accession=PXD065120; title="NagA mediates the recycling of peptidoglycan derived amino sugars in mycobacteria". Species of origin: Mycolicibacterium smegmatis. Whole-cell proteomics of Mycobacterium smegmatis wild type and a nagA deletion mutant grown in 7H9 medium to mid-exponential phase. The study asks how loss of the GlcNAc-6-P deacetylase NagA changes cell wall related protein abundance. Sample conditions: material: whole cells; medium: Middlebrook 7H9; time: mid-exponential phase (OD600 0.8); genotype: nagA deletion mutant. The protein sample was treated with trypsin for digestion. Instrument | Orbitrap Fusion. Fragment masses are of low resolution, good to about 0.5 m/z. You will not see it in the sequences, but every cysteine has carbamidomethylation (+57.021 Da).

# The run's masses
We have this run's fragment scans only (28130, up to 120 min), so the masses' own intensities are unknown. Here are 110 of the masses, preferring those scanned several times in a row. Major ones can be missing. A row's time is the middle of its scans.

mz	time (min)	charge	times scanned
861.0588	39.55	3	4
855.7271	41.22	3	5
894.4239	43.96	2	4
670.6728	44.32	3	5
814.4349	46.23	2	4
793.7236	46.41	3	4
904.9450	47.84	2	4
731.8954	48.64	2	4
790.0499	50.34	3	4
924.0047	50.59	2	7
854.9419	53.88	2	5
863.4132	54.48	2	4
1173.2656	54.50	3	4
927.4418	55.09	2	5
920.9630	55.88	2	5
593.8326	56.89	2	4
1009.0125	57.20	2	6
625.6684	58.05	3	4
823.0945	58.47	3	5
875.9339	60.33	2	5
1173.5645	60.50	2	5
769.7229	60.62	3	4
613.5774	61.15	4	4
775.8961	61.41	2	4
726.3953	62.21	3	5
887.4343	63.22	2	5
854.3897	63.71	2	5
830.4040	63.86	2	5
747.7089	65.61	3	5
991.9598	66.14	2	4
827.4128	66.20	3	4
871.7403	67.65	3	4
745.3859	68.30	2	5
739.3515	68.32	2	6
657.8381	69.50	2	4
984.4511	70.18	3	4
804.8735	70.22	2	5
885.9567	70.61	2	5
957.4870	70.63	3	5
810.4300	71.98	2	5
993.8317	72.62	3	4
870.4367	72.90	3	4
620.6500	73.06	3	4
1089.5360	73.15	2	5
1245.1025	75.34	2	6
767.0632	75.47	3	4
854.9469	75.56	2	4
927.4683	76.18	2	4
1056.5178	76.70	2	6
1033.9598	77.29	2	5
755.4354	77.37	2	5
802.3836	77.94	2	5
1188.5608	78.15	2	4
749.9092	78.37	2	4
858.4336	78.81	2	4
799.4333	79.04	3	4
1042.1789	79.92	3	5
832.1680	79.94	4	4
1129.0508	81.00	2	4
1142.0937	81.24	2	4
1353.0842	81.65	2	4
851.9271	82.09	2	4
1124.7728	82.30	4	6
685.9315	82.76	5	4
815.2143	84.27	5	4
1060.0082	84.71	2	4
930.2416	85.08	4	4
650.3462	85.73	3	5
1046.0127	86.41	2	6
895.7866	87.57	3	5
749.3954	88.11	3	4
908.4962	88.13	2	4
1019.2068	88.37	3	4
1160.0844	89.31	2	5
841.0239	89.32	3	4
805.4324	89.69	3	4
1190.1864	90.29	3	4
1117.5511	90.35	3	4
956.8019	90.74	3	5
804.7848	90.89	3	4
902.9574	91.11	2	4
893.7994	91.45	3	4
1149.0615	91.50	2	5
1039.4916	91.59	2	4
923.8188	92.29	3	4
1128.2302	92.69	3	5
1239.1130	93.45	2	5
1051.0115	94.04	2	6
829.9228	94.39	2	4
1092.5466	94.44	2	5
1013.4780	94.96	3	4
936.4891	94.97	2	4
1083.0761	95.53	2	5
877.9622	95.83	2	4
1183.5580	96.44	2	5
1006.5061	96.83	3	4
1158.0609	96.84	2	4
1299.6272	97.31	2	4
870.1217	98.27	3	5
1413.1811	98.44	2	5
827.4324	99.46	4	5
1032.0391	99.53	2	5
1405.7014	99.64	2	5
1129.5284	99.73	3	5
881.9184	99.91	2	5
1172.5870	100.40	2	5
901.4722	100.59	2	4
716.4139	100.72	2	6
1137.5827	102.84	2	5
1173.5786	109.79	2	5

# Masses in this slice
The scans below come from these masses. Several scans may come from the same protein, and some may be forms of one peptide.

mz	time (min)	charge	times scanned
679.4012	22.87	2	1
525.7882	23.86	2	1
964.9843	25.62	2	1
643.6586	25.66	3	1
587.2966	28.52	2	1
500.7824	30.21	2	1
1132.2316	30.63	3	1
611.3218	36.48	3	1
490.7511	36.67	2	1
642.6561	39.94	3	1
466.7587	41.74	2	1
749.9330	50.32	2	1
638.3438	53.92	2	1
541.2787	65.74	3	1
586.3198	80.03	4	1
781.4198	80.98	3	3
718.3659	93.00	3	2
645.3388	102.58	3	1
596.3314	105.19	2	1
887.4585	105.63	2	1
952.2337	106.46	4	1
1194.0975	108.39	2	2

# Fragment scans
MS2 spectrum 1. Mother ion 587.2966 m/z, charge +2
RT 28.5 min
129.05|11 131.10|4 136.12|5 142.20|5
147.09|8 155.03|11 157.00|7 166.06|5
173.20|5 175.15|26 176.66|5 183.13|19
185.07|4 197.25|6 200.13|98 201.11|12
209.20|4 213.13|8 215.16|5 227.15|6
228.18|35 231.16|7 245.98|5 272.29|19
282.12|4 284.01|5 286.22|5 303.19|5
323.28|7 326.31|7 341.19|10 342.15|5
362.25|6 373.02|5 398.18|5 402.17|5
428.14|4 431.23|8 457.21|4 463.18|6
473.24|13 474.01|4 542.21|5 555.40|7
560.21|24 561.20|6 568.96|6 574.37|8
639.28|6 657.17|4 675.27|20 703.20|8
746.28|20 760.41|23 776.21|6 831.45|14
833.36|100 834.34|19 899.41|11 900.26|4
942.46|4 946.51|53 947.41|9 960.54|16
Fragment annotation: 175.15 [y1]; 303.19 [y2]; 431.23 [y3]; 560.21 [y4]; 675.27 [y5]; 746.28 [y6]; 833.36 [y7]; 946.51 [y8]; 228.18 [b2]; 341.19 [b3]; 157.00 [y1-18]; 286.22 [y2-17]; 542.21 [y4-18]; 323.28 [b3-18]; 200.13 [a2]; 561.20 [y4 13C]; 834.34 [y7 13C]; 947.41 [y8 13C]
Potential peptides:
  NLISADEQQR (firm, 99%)

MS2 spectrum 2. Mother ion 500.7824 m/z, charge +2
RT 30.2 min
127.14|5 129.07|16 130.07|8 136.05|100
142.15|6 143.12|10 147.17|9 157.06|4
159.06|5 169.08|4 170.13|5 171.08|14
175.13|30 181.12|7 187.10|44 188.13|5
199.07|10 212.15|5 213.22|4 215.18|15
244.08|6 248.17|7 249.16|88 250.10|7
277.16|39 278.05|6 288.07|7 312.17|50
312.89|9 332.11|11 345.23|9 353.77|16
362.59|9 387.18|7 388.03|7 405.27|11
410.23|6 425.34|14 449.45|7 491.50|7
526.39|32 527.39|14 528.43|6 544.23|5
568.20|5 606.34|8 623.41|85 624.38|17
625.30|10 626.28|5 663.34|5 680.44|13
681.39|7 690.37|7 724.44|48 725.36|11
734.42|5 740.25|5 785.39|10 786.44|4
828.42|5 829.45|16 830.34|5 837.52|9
Fragment annotation: 175.13 [y1]; 312.17 [y2]; 425.34 [y3]; 526.39 [y4]; 623.41 [y5]; 724.44 [y6]; 837.52 [y7]; 277.16 [b2]; 157.06 [y1-18]; 606.34 [y5-17]; 353.77 [y6-18(2+)]; 249.16 [a2]; 527.39 [y4 13C]; 624.38 [y5 13C]; 725.36 [y6 13C]
Potential peptides:
  YLTPTLHR (firm, 99%)

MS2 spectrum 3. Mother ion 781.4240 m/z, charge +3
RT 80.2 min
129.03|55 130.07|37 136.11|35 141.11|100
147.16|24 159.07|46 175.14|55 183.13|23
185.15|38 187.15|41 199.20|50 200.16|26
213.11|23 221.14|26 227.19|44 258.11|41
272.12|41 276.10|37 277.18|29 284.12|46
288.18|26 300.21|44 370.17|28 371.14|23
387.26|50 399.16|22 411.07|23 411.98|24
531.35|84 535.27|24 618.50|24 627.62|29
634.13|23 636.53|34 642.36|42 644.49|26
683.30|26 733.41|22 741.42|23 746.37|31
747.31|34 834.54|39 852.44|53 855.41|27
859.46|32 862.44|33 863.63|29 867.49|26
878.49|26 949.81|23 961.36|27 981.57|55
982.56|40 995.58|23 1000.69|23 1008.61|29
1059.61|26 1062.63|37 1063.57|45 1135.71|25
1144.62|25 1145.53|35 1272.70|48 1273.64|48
Fragment annotation: 175.14 [y1]; 683.30 [y6]; 867.49 [y8]; 995.58 [y9]; 746.37 [y14(2+)]; 1008.61 [y19(2+)]; 642.36 [b6]; 370.17 [b7(2+)]; 852.44 [b8]; 1135.71 [b11]; 949.81 [b18(2+)]
Potential peptides:
  LRGDAEPIPADVLQALHTAAQR (firm, 99%)

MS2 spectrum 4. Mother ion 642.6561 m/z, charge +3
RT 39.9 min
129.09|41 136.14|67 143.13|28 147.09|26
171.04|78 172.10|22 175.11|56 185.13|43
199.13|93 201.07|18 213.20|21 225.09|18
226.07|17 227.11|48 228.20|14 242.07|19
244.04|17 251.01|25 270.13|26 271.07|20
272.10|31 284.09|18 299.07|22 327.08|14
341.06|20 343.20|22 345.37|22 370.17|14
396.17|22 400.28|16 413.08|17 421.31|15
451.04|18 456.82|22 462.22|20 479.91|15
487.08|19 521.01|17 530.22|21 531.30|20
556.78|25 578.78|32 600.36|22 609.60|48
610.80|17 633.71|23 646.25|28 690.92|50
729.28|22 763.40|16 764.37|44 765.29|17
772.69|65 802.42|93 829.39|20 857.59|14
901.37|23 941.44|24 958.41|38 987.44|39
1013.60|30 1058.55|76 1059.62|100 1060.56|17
Fragment annotation: 175.11 [y1]; 764.37 [y7]; 901.37 [y8]; 958.41 [y9]; 479.91 [y9(2+)]; 1059.62 [y10]; 530.22 [y10(2+)]; 690.92 [y13(2+)]; 772.69 [y14(2+)]; 171.04 [b2]; 270.13 [b3]; 941.44 [y9-17]; 143.13 [a2]; 242.07 [a3]; 609.60 [y12(2+) or y17(3+)]; 136.14 [imm(Y)]; 765.29 [y7 13C]; 1060.56 [y10 13C]
Potential peptides:
  VAVIYYSATGHGTTMAQR (firm, 99%)

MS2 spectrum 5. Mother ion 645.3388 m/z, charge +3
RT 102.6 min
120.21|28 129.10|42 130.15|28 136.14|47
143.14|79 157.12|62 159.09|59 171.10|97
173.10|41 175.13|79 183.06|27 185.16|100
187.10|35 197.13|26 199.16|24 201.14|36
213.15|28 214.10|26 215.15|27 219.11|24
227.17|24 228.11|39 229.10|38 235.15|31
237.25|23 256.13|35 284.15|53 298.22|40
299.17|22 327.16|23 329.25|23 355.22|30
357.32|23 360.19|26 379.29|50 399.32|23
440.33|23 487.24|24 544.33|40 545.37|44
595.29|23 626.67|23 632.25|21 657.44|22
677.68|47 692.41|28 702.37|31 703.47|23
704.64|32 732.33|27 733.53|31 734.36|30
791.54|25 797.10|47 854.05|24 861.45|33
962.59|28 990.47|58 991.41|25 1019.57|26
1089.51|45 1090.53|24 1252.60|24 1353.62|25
Fragment annotation: 175.13 [y1]; 379.29 [y3]; 595.29 [y5]; 298.22 [y5(2+)]; 732.33 [y6]; 861.45 [y7]; 990.47 [y8]; 1089.51 [y9]; 545.37 [y9(2+)]; 1252.60 [y10]; 626.67 [y10(2+)]; 1353.62 [y11]; 677.68 [y11(2+)]; 171.10 [b2]; 284.15 [b3]; 355.22 [b4]; 157.12 [y1-18]; 143.14 [a2]; 256.13 [a3]; 440.33 [a5]; 120.21 [imm(F)]; 136.14 [imm(Y)]; 991.41 [y8 13C]; 1090.53 [y9 13C]
Potential peptides:
  VALALLTYVEEHTDGFR (firm, 99%)

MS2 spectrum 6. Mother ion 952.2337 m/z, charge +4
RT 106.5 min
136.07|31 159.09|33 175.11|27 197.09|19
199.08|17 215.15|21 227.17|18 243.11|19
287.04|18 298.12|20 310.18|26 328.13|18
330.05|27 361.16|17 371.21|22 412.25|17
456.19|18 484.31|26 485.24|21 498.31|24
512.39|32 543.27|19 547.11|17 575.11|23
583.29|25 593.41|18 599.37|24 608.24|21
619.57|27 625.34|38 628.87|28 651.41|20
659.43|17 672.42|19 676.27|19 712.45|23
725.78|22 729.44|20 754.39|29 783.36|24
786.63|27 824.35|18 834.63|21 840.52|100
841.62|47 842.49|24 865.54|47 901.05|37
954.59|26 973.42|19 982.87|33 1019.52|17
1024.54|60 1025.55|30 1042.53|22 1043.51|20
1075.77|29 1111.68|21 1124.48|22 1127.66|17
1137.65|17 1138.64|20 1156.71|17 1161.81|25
Fragment annotation: 175.11 [y1]; 361.16 [y3]; 498.31 [y4]; 599.37 [y5]; 712.45 [y6]; 783.36 [y7]; 840.52 [y8]; 1024.54 [y10]; 1137.65 [y11]; 786.63 [y15(2+)]; 865.54 [y17(2+)]; 901.05 [y18(2+)]; 982.87 [y19(2+)]; 1075.77 [y21(2+)]; 1161.81 [y23(2+)]; 298.12 [b3]; 512.39 [b5]; 625.34 [b6]; 754.39 [b7]; 1042.53 [b11]; 371.21 [a4]; 136.07 [imm(Y)]; 841.62 [y8 13C]; 1025.55 [y10 13C]
Potential peptides:
  APETLLESSGGLTLDTAADYAGTGVDYLAIGALTHSVR (firm, 99%)

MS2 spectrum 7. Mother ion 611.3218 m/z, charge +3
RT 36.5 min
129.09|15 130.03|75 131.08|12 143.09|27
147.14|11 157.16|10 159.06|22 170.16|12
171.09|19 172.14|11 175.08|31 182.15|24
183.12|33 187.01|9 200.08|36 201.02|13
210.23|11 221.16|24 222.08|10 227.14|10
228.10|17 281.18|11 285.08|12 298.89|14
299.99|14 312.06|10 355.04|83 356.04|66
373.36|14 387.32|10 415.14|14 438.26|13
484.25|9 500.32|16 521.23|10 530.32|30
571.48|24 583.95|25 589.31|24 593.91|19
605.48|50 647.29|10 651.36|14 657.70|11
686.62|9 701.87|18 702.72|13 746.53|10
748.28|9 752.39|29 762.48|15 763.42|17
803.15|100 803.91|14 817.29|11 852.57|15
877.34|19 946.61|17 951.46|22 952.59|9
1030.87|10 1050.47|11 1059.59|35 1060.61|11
Fragment annotation: 175.08 [y1]; 387.32 [y3]; 500.32 [y4]; 571.48 [y5]; 593.91 [y10(2+)]; 651.36 [y11(2+)]; 701.87 [y12(2+)]; 752.39 [y13(2+)]; 803.15 [y14(2+)]; 852.57 [y15(2+)]; 228.10 [b2]; 157.16 [y1-18]; 312.06 [b3-17]; 200.08 [a2]; 605.48 [parent-18(3+)]
Potential peptides:
  QVTTTDRDESQALVLR (firm, 99%)

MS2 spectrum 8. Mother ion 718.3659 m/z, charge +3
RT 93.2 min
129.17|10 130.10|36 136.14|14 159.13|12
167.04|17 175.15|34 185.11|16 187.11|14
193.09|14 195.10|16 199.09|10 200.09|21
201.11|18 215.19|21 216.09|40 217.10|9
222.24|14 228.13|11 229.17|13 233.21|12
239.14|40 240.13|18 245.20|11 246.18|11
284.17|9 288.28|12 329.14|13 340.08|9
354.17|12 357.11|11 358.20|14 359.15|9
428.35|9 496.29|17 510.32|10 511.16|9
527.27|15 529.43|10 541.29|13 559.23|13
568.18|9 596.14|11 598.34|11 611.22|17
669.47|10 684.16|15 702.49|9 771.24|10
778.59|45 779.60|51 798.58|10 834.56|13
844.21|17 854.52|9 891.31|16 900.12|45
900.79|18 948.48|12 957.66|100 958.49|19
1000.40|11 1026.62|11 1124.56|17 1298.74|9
Fragment annotation: 175.15 [y1]; 246.18 [y2]; 496.29 [y4]; 611.22 [y5]; 1124.56 [y10]; 684.16 [y12(2+)]; 1026.62 [y18(2+)]; 216.09 [b2]; 329.14 [b3]; 559.23 [b5]; 228.13 [y2-18]; 199.09 [b2-17]; 541.29 [b5-18]
Potential peptides:
  TNITEIDEITNNALDHLAR (firm, 99%)

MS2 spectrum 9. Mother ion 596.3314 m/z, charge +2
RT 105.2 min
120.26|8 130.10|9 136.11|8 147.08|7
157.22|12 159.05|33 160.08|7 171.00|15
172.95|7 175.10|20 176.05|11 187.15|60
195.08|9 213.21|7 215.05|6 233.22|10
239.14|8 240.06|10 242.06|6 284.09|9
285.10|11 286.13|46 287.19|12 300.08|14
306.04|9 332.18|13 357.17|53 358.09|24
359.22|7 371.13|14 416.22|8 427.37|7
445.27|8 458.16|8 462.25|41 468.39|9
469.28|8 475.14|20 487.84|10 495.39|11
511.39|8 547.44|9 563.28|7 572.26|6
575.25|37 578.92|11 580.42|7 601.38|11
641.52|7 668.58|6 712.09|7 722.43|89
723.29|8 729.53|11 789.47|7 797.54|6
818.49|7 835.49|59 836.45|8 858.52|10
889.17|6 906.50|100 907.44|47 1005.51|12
Fragment annotation: 175.10 [y1]; 306.04 [y2]; 462.25 [y4]; 575.25 [y5]; 722.43 [y6]; 835.49 [y7]; 906.50 [y8]; 1005.51 [y9]; 187.15 [b2]; 286.13 [b3]; 357.17 [b4]; 818.49 [y7-17]; 159.05 [a2]; 858.52 [a9]; 723.29 [y6 13C]; 836.45 [y7 13C]; 907.44 [y8 13C]
Potential peptides:
  DAVALFIGVMR (firm, 99%)

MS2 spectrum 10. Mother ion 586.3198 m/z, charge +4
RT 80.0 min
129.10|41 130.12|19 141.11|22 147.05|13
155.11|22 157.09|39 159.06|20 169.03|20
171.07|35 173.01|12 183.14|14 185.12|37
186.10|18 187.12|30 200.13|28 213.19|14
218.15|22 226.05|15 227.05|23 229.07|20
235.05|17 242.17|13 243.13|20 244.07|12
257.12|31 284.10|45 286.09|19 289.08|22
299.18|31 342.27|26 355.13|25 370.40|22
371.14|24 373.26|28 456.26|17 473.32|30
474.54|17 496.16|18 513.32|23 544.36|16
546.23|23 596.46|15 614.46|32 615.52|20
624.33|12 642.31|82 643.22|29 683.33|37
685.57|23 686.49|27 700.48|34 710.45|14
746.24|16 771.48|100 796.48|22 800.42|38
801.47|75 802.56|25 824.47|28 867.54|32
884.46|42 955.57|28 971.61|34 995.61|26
Same neutral mass as scan 3, at another charge and at about the same time. Recurring here: scan 3's b6, b7(2+), y6, y8, y9 and y14(2+).
Fragment annotation: 546.23 [y5]; 683.33 [y6]; 342.27 [y6(2+)]; 796.48 [y7]; 867.54 [y8]; 995.61 [y9]; 746.24 [y14(2+)]; 513.32 [b5]; 257.12 [b5(2+)]; 642.31 [b6]; 370.40 [b7(2+)]; 157.09 [y1-18]; 286.09 [y2-17]; 496.16 [b5-17]; 624.33 [b6-18]; 242.17 [a2]; 299.18 [a3]; 824.47 [a8]; 643.22 [b6 13C]
Potential peptides:
  LRGDAEPIPADVLQALHTAAQR (good, 90%)

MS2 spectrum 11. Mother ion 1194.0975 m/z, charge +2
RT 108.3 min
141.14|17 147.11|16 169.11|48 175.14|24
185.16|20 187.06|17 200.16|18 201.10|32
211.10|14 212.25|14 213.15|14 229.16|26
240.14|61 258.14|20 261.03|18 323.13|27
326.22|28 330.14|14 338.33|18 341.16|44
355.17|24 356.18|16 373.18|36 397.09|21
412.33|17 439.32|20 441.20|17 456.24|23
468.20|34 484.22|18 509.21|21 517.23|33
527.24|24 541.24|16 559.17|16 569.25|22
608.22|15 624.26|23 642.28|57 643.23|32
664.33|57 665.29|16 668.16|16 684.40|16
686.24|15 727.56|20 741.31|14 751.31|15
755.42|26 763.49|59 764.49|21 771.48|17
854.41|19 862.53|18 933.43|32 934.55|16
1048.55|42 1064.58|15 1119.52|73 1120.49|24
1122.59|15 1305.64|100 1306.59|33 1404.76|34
Fragment annotation: 175.14 [y1]; 373.18 [y3]; 517.23 [y5]; 664.33 [y6]; 763.49 [y7]; 862.53 [y8]; 933.43 [y9]; 1048.55 [y10]; 1119.52 [y11]; 1305.64 [y12]; 1404.76 [y13]; 229.16 [b2]; 326.22 [b3]; 397.09 [b4]; 468.20 [b5]; 569.25 [b6]; 755.42 [b8]; 258.14 [y2-18]; 355.17 [y3-18]; 211.10 [b2-18]; 608.22 [b7-18]; 1064.58 [b11-18]; 201.10 [a2]; 541.24 [a6]; 665.29 [y6 13C]; 764.49 [y7 13C]; 934.55 [y9 13C]; 1120.49 [y11 13C]; 1306.59 [y12 13C]
Potential peptides:
  DLPAATGEDIVWADAVVFGSPTR (firm, 99%)

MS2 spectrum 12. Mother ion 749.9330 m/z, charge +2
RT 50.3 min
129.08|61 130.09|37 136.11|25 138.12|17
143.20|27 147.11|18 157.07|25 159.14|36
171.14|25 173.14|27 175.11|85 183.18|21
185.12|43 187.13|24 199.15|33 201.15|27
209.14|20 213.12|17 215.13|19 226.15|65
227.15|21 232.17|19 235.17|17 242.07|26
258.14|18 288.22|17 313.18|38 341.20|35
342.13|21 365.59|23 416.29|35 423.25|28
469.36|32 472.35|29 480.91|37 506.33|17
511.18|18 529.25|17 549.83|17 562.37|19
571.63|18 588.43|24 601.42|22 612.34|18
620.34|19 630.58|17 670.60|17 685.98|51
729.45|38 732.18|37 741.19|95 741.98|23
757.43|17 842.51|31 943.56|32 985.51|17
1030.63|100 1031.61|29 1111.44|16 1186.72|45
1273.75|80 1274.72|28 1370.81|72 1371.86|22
Fragment annotation: 175.11 [y1]; 288.22 [y2]; 472.35 [y4]; 601.42 [y5]; 729.45 [y6]; 842.51 [y7]; 943.56 [y8]; 1030.63 [y9]; 1186.72 [y11]; 1273.75 [y12]; 1370.81 [y13]; 685.98 [y13(2+)]; 226.15 [b2]; 313.18 [b3]; 469.36 [b5]; 549.83 [b11(2+)]; 157.07 [y1-18]; 209.14 [b2-17]; 741.19 [parent-18(2+)]; 1031.61 [y9 13C]; 1274.72 [y12 13C]; 1371.86 [y13 13C]
Potential peptides:
  KPSGVSTIQEALLR (firm, 99%)

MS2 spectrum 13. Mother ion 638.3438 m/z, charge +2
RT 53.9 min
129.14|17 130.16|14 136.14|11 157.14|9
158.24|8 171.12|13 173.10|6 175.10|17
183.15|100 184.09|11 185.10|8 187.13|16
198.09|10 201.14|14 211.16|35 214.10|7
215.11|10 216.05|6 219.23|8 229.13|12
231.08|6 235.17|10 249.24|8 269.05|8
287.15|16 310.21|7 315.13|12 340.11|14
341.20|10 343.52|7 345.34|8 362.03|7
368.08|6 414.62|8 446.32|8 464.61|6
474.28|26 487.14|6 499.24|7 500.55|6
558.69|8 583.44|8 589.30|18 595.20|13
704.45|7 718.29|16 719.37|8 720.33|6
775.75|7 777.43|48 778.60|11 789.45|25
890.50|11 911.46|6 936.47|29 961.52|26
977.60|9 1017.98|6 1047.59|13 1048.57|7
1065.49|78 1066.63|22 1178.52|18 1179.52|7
Fragment annotation: 175.10 [y1]; 777.43 [y8]; 890.50 [y9]; 961.52 [y10]; 315.13 [b4]; 499.24 [b6]; 157.14 [y1-18]; 229.13 [y2-17]; 198.09 [b3-18]; 368.08 [b5-18]; 287.15 [a4]; 778.60 [y8 13C]
Potential peptides:
  GSAVALGAAAFNAR (good, 90%)

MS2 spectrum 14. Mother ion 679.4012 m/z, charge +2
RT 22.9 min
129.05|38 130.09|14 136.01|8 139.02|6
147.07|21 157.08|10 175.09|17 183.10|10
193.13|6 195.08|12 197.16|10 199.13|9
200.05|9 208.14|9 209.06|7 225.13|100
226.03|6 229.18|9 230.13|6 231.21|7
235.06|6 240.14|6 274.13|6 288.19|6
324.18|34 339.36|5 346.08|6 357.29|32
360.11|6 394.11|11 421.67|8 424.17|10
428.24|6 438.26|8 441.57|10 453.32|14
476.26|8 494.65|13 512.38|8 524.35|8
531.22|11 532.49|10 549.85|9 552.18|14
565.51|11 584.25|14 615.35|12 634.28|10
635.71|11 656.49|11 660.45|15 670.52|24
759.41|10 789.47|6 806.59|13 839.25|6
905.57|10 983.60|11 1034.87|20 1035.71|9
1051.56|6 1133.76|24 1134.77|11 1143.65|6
Fragment annotation: 147.07 [y1]; 357.29 [y3]; 806.59 [y7]; 905.57 [y8]; 1133.76 [y10]; 225.13 [b2]; 324.18 [b3]; 552.18 [b5]; 549.85 [b10(2+)]; 129.05 [y1-18]; 339.36 [y3-18]; 476.26 [y4-18]; 789.47 [y7-17]; 208.14 [b2-17]; 983.60 [b9-18]; 197.16 [a2]; 524.35 [a5]; 453.32 [b4 or y8(2+)]; 670.52 [parent-18(2+)]; 1134.77 [y10 13C]
Potential peptides:
  SHVEVALKHPIK (firm, 99%)

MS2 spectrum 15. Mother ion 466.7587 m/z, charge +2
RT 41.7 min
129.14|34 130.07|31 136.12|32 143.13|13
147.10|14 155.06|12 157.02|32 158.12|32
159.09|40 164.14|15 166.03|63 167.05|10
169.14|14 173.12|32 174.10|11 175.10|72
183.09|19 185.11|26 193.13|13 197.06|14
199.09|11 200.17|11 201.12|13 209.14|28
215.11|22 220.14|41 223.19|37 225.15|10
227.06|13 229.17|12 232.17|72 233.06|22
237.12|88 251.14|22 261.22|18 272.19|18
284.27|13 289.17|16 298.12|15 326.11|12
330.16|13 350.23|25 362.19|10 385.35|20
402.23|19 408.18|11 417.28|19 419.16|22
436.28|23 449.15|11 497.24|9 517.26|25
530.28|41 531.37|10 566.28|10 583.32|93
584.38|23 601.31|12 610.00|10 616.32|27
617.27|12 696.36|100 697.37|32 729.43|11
Fragment annotation: 175.10 [y1]; 232.17 [y2]; 289.17 [y3]; 436.28 [y4]; 583.32 [y5]; 696.36 [y6]; 417.28 [y7(2+)]; 237.12 [b2]; 350.23 [b3]; 497.24 [b4]; 157.02 [y1-18]; 215.11 [y2-17]; 272.19 [y3-17]; 566.28 [y5-17]; 209.14 [a2]; 584.38 [y5 13C]; 697.37 [y6 13C]
Potential peptides:
  VHLFFGGR (firm, 99%)

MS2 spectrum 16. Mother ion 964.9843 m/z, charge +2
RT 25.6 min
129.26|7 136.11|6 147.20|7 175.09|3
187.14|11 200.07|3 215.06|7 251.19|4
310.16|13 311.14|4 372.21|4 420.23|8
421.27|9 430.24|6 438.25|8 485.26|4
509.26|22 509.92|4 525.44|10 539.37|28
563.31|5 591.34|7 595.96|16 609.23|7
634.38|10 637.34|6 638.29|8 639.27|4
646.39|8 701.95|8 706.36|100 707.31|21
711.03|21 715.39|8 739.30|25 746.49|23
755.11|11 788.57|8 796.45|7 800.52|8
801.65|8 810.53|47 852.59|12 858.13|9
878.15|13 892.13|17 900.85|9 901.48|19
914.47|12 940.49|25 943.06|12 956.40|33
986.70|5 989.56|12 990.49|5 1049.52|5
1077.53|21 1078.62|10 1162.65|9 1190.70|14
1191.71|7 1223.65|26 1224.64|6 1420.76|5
Fragment annotation: 147.20 [y1]; 310.16 [y2]; 438.25 [y3]; 509.26 [y4]; 638.29 [y5]; 739.30 [y6]; 852.59 [y7]; 989.56 [y8]; 1223.65 [y10]; 858.13 [y14(2+)]; 914.47 [y15(2+)]; 215.06 [b2]; 591.34 [b5]; 706.36 [b6]; 940.49 [b8]; 1077.53 [b9]; 539.37 [b9(2+)]; 1190.70 [b10]; 595.96 [b10(2+)]; 646.39 [b11(2+)]; 1420.76 [b12]; 711.03 [b12(2+)]; 746.49 [b13(2+)]; 810.53 [b14(2+)]; 892.13 [b15(2+)]; 129.26 [y1-18]; 420.23 [y3-18]; 421.27 [y3-17]; 187.14 [a2]; 563.31 [a5]; 1049.52 [a9]; 1162.65 [a10]; 956.40 [parent-18(2+)]; 136.11 [imm(Y)]; 639.27 [y5 13C]; 707.31 [b6 13C]; 990.49 [y8 13C]; 1078.62 [b9 13C]; 1191.71 [b10 13C]; 1224.64 [y10 13C]
Potential peptides:
  TLYGRDPHHITEAQYK (firm, 99%)

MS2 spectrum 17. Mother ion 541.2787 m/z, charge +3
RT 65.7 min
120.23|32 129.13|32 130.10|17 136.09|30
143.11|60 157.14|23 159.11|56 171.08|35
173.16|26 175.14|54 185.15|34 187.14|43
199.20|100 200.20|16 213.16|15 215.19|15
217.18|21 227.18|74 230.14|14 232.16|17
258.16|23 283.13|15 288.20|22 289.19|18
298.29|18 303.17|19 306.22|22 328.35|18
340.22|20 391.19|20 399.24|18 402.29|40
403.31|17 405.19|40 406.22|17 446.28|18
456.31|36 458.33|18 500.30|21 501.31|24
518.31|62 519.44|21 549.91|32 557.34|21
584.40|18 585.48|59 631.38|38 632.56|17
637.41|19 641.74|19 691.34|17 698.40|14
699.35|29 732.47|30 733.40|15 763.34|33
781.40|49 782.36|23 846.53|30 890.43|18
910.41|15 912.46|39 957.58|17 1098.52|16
Fragment annotation: 175.14 [y1]; 405.19 [y3]; 187.14 [b2]; 288.20 [b3]; 402.29 [b5]; 446.28 [b10(2+)]; 157.14 [y1-18]; 258.16 [y2-18]; 501.31 [y4-18]; 159.11 [a2]
Potential peptides:
  SVTGGMVSTAIVNETR (good, 90%)

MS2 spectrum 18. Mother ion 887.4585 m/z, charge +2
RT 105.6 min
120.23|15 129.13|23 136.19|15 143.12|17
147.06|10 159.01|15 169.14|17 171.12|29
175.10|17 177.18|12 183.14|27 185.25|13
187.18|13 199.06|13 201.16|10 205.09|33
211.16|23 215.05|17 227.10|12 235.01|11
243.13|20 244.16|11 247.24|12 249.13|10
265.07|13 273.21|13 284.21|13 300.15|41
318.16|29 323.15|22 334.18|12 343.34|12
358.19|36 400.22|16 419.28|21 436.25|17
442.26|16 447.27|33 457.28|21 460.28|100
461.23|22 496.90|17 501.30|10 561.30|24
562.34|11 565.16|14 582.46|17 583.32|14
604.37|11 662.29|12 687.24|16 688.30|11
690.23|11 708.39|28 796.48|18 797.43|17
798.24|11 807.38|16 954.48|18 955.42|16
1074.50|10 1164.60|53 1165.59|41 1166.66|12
Fragment annotation: 147.06 [y1]; 460.28 [y4]; 561.30 [y5]; 708.39 [y6]; 807.38 [y7]; 954.48 [y8]; 1164.60 [y10]; 205.09 [b2]; 318.16 [b3]; 447.27 [b4]; 129.13 [y1-18]; 442.26 [y4-18]; 187.18 [b2-18]; 300.15 [b3-18]; 177.18 [a2]; 419.28 [a4]; 136.19 [imm(Y)]; 461.23 [y4 13C]; 562.34 [y5 13C]; 1165.59 [y10 13C]
Potential peptides:
  FGIEYPIFVFTPSEK (firm, 99%)

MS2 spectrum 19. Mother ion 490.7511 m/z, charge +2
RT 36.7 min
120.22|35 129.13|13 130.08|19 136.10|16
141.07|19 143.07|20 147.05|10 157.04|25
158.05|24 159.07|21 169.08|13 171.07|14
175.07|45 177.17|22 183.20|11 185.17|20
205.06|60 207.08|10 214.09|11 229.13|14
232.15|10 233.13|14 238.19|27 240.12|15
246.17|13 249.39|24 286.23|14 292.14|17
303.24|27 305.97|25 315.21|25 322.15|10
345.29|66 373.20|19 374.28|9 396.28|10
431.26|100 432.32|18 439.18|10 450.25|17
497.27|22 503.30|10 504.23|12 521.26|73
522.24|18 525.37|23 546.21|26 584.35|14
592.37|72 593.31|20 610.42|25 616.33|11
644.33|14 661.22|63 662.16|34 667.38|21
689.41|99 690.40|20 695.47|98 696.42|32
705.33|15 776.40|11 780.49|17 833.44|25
Fragment annotation: 175.07 [y1]; 322.15 [y2]; 450.25 [y3]; 521.26 [y4]; 592.37 [y5]; 689.41 [y6]; 345.29 [y6(2+)]; 776.40 [y7]; 833.44 [y8]; 205.06 [b2]; 292.14 [b3]; 504.23 [y4-17]; 177.17 [a2]; 503.30 [a6 or y4-18]; 522.24 [y4 13C]; 593.31 [y5 13C]; 690.40 [y6 13C]
Potential peptides:
  FGSPAAQFR (firm, 99%)

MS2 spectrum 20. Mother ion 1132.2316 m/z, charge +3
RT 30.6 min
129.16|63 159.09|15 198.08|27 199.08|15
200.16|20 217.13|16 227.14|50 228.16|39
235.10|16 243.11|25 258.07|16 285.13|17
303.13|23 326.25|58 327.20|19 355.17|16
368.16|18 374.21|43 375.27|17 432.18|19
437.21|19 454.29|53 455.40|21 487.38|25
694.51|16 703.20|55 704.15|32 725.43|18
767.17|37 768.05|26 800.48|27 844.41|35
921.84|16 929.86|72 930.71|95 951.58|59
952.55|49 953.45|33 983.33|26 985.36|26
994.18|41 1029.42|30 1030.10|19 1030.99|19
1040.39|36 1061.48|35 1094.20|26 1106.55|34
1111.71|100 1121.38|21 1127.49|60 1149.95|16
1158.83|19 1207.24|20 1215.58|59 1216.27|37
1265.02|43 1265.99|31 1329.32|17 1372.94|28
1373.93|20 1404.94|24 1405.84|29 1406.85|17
Fragment annotation: 303.13 [y3]; 374.21 [y4]; 694.51 [y12(2+)]; 929.86 [y17(2+)]; 800.48 [b6]; 285.13 [y3-18]; 1106.55 [b9-18]; 159.09 [imm(W)]
Potential peptides:
  MRYDSFARPDIIATVVGDENWRDELAAAGR (speculative, 25%)
  M[Oxidation]STATEQVLAVADAVLYEGYLLYPYRGDAAK (speculative, 5%)
More than one peptide fits the precursor and some of the fragments.

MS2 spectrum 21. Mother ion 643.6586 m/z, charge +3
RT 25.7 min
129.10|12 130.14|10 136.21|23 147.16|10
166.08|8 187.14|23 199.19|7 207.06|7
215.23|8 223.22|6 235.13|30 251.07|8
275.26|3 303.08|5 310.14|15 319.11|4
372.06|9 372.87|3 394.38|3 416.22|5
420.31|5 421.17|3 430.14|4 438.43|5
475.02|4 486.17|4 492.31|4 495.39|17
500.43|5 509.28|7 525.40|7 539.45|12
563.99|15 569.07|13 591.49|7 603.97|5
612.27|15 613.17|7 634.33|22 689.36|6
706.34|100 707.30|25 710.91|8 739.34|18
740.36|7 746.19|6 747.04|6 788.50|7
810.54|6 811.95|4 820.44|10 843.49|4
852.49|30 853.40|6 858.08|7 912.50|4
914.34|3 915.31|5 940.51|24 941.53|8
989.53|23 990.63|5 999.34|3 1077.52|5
Same neutral mass as scan 16, at another charge and at about the same time. Recurring here: scan 16's b14(2+), y1, y2, y4, y6, y7, y8 and y14(2+).
Fragment annotation: 147.16 [y1]; 310.14 [y2]; 509.28 [y4]; 739.34 [y6]; 852.49 [y7]; 989.53 [y8]; 495.39 [y8(2+)]; 563.99 [y9(2+)]; 612.27 [y10(2+)]; 858.08 [y14(2+)]; 215.23 [b2]; 591.49 [b5]; 706.34 [b6]; 940.51 [b8]; 1077.52 [b9]; 539.45 [b9(2+)]; 710.91 [b12(2+)]; 810.54 [b14(2+)]; 129.10 [y1-18]; 420.31 [y3-18]; 492.31 [y4-17]; 689.36 [b6-17]; 187.14 [a2]; 136.21 [imm(Y)]; 707.30 [b6 13C]; 740.36 [y6 13C]; 853.40 [y7 13C]; 941.53 [b8 13C]; 990.63 [y8 13C]
Potential peptides:
  TLYGRDPHHITEAQYK (firm, 99%)

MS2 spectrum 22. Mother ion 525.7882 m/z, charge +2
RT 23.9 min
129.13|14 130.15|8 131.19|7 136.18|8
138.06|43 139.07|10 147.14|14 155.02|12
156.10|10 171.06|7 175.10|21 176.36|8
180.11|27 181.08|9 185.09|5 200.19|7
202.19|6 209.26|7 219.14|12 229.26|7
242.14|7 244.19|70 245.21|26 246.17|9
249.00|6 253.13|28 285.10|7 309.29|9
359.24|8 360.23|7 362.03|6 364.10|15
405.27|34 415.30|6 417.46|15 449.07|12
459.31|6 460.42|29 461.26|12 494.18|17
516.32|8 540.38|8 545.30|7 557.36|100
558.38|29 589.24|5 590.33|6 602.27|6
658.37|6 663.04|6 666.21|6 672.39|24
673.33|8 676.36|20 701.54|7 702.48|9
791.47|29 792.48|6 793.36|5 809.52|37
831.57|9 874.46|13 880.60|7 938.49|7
Fragment annotation: 175.10 [y1]; 460.42 [y4]; 557.36 [y5]; 672.39 [y6]; 809.52 [y7]; 405.27 [y7(2+)]; 242.14 [b2]; 494.18 [b4]; 229.26 [y2-17]; 540.38 [y5-17]; 791.47 [y7-18]; 461.26 [y4 13C]; 558.38 [y5 13C]; 673.33 [y6 13C]
Potential peptides:
  IQHDPLTAR (firm, 99%)

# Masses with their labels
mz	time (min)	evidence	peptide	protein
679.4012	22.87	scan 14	SHVEVALKHPIK	2-nitropropane dioxygenase NPD (I7G986)
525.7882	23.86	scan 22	IQHDPLTAR	nitric oxide dioxygenase (I7FWV3)
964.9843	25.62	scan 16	TLYGRDPHHITEAQYK	hisB
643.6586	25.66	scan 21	TLYGRDPHHITEAQYK	hisB
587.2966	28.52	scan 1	NLISADEQQR	ThiF family protein (A0QUG4)
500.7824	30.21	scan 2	YLTPTLHR	ThiF family protein (A0QUG4)
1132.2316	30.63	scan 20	MRYDSFARPDIIATVVGDENWRDELAAAGR (only a guess)	-
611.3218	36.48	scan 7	QVTTTDRDESQALVLR	ThiF family protein (A0QUG4)
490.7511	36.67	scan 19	FGSPAAQFR	Flavodoxin/nitric oxide synthase (I7FB67)
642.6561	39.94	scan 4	VAVIYYSATGHGTTMAQR	Flavodoxin/nitric oxide synthase (I7FB67)
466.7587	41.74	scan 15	VHLFFGGR	nitric oxide dioxygenase (I7FWV3)
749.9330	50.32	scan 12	KPSGVSTIQEALLR	2-nitropropane dioxygenase NPD (I7G986)
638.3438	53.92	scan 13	GSAVALGAAAFNAR	ThiF family protein (A0QUG4)
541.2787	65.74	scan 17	SVTGGMVSTAIVNETR	nitric oxide dioxygenase (I7FWV3)
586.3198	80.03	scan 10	LRGDAEPIPADVLQALHTAAQR	ThiF family protein (A0QUG4)
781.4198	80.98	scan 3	LRGDAEPIPADVLQALHTAAQR	ThiF family protein (A0QUG4)
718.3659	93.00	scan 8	TNITEIDEITNNALDHLAR	Flavodoxin/nitric oxide synthase (I7FB67)
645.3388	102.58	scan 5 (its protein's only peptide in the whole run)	VALALLTYVEEHTDGFR	Transcriptional regulator, TetR family protein (A0R3C6) (rests on one peptide)
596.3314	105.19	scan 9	DAVALFIGVMR	nitric oxide dioxygenase (I7FWV3)
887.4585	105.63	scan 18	FGIEYPIFVFTPSEK	2-nitropropane dioxygenase NPD (I7G986)
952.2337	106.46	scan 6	APETLLESSGGLTLDTAADYAGTGVDYLAIGALTHSVR	nadC
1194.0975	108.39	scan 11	DLPAATGEDIVWADAVVFGSPTR	Flavodoxin/nitric oxide synthase (I7FB67)

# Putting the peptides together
- Scans 1, 2, 3, 7, 10 and 13: 5 peptides of ThiF family protein (MSMEG_2198, A0QUG4). These scans cover residues 107-116, 426-439, 491-512, 541-548 and 686-701 of its 723 residues.
- Scans 4, 8, 11 and 19: 4 peptides of Flavodoxin/nitric oxide synthase (MSMEI_2315, I7FB67). These scans cover residues 8-25, 66-97 and 174-192 of its 203 residues.
- Scans 9, 15, 17 and 22: 4 peptides of nitric oxide dioxygenase (MSMEI_0702, I7FWV3). These scans cover residues 124-134, 211-226, 277-284 and 381-389 of its 389 residues.
- Scans 12, 14 and 18: 3 peptides of 2-nitropropane dioxygenase NPD (MSMEI_5753, I7G986). These scans cover residues 9-23, 127-138 and 257-270 of its 373 residues.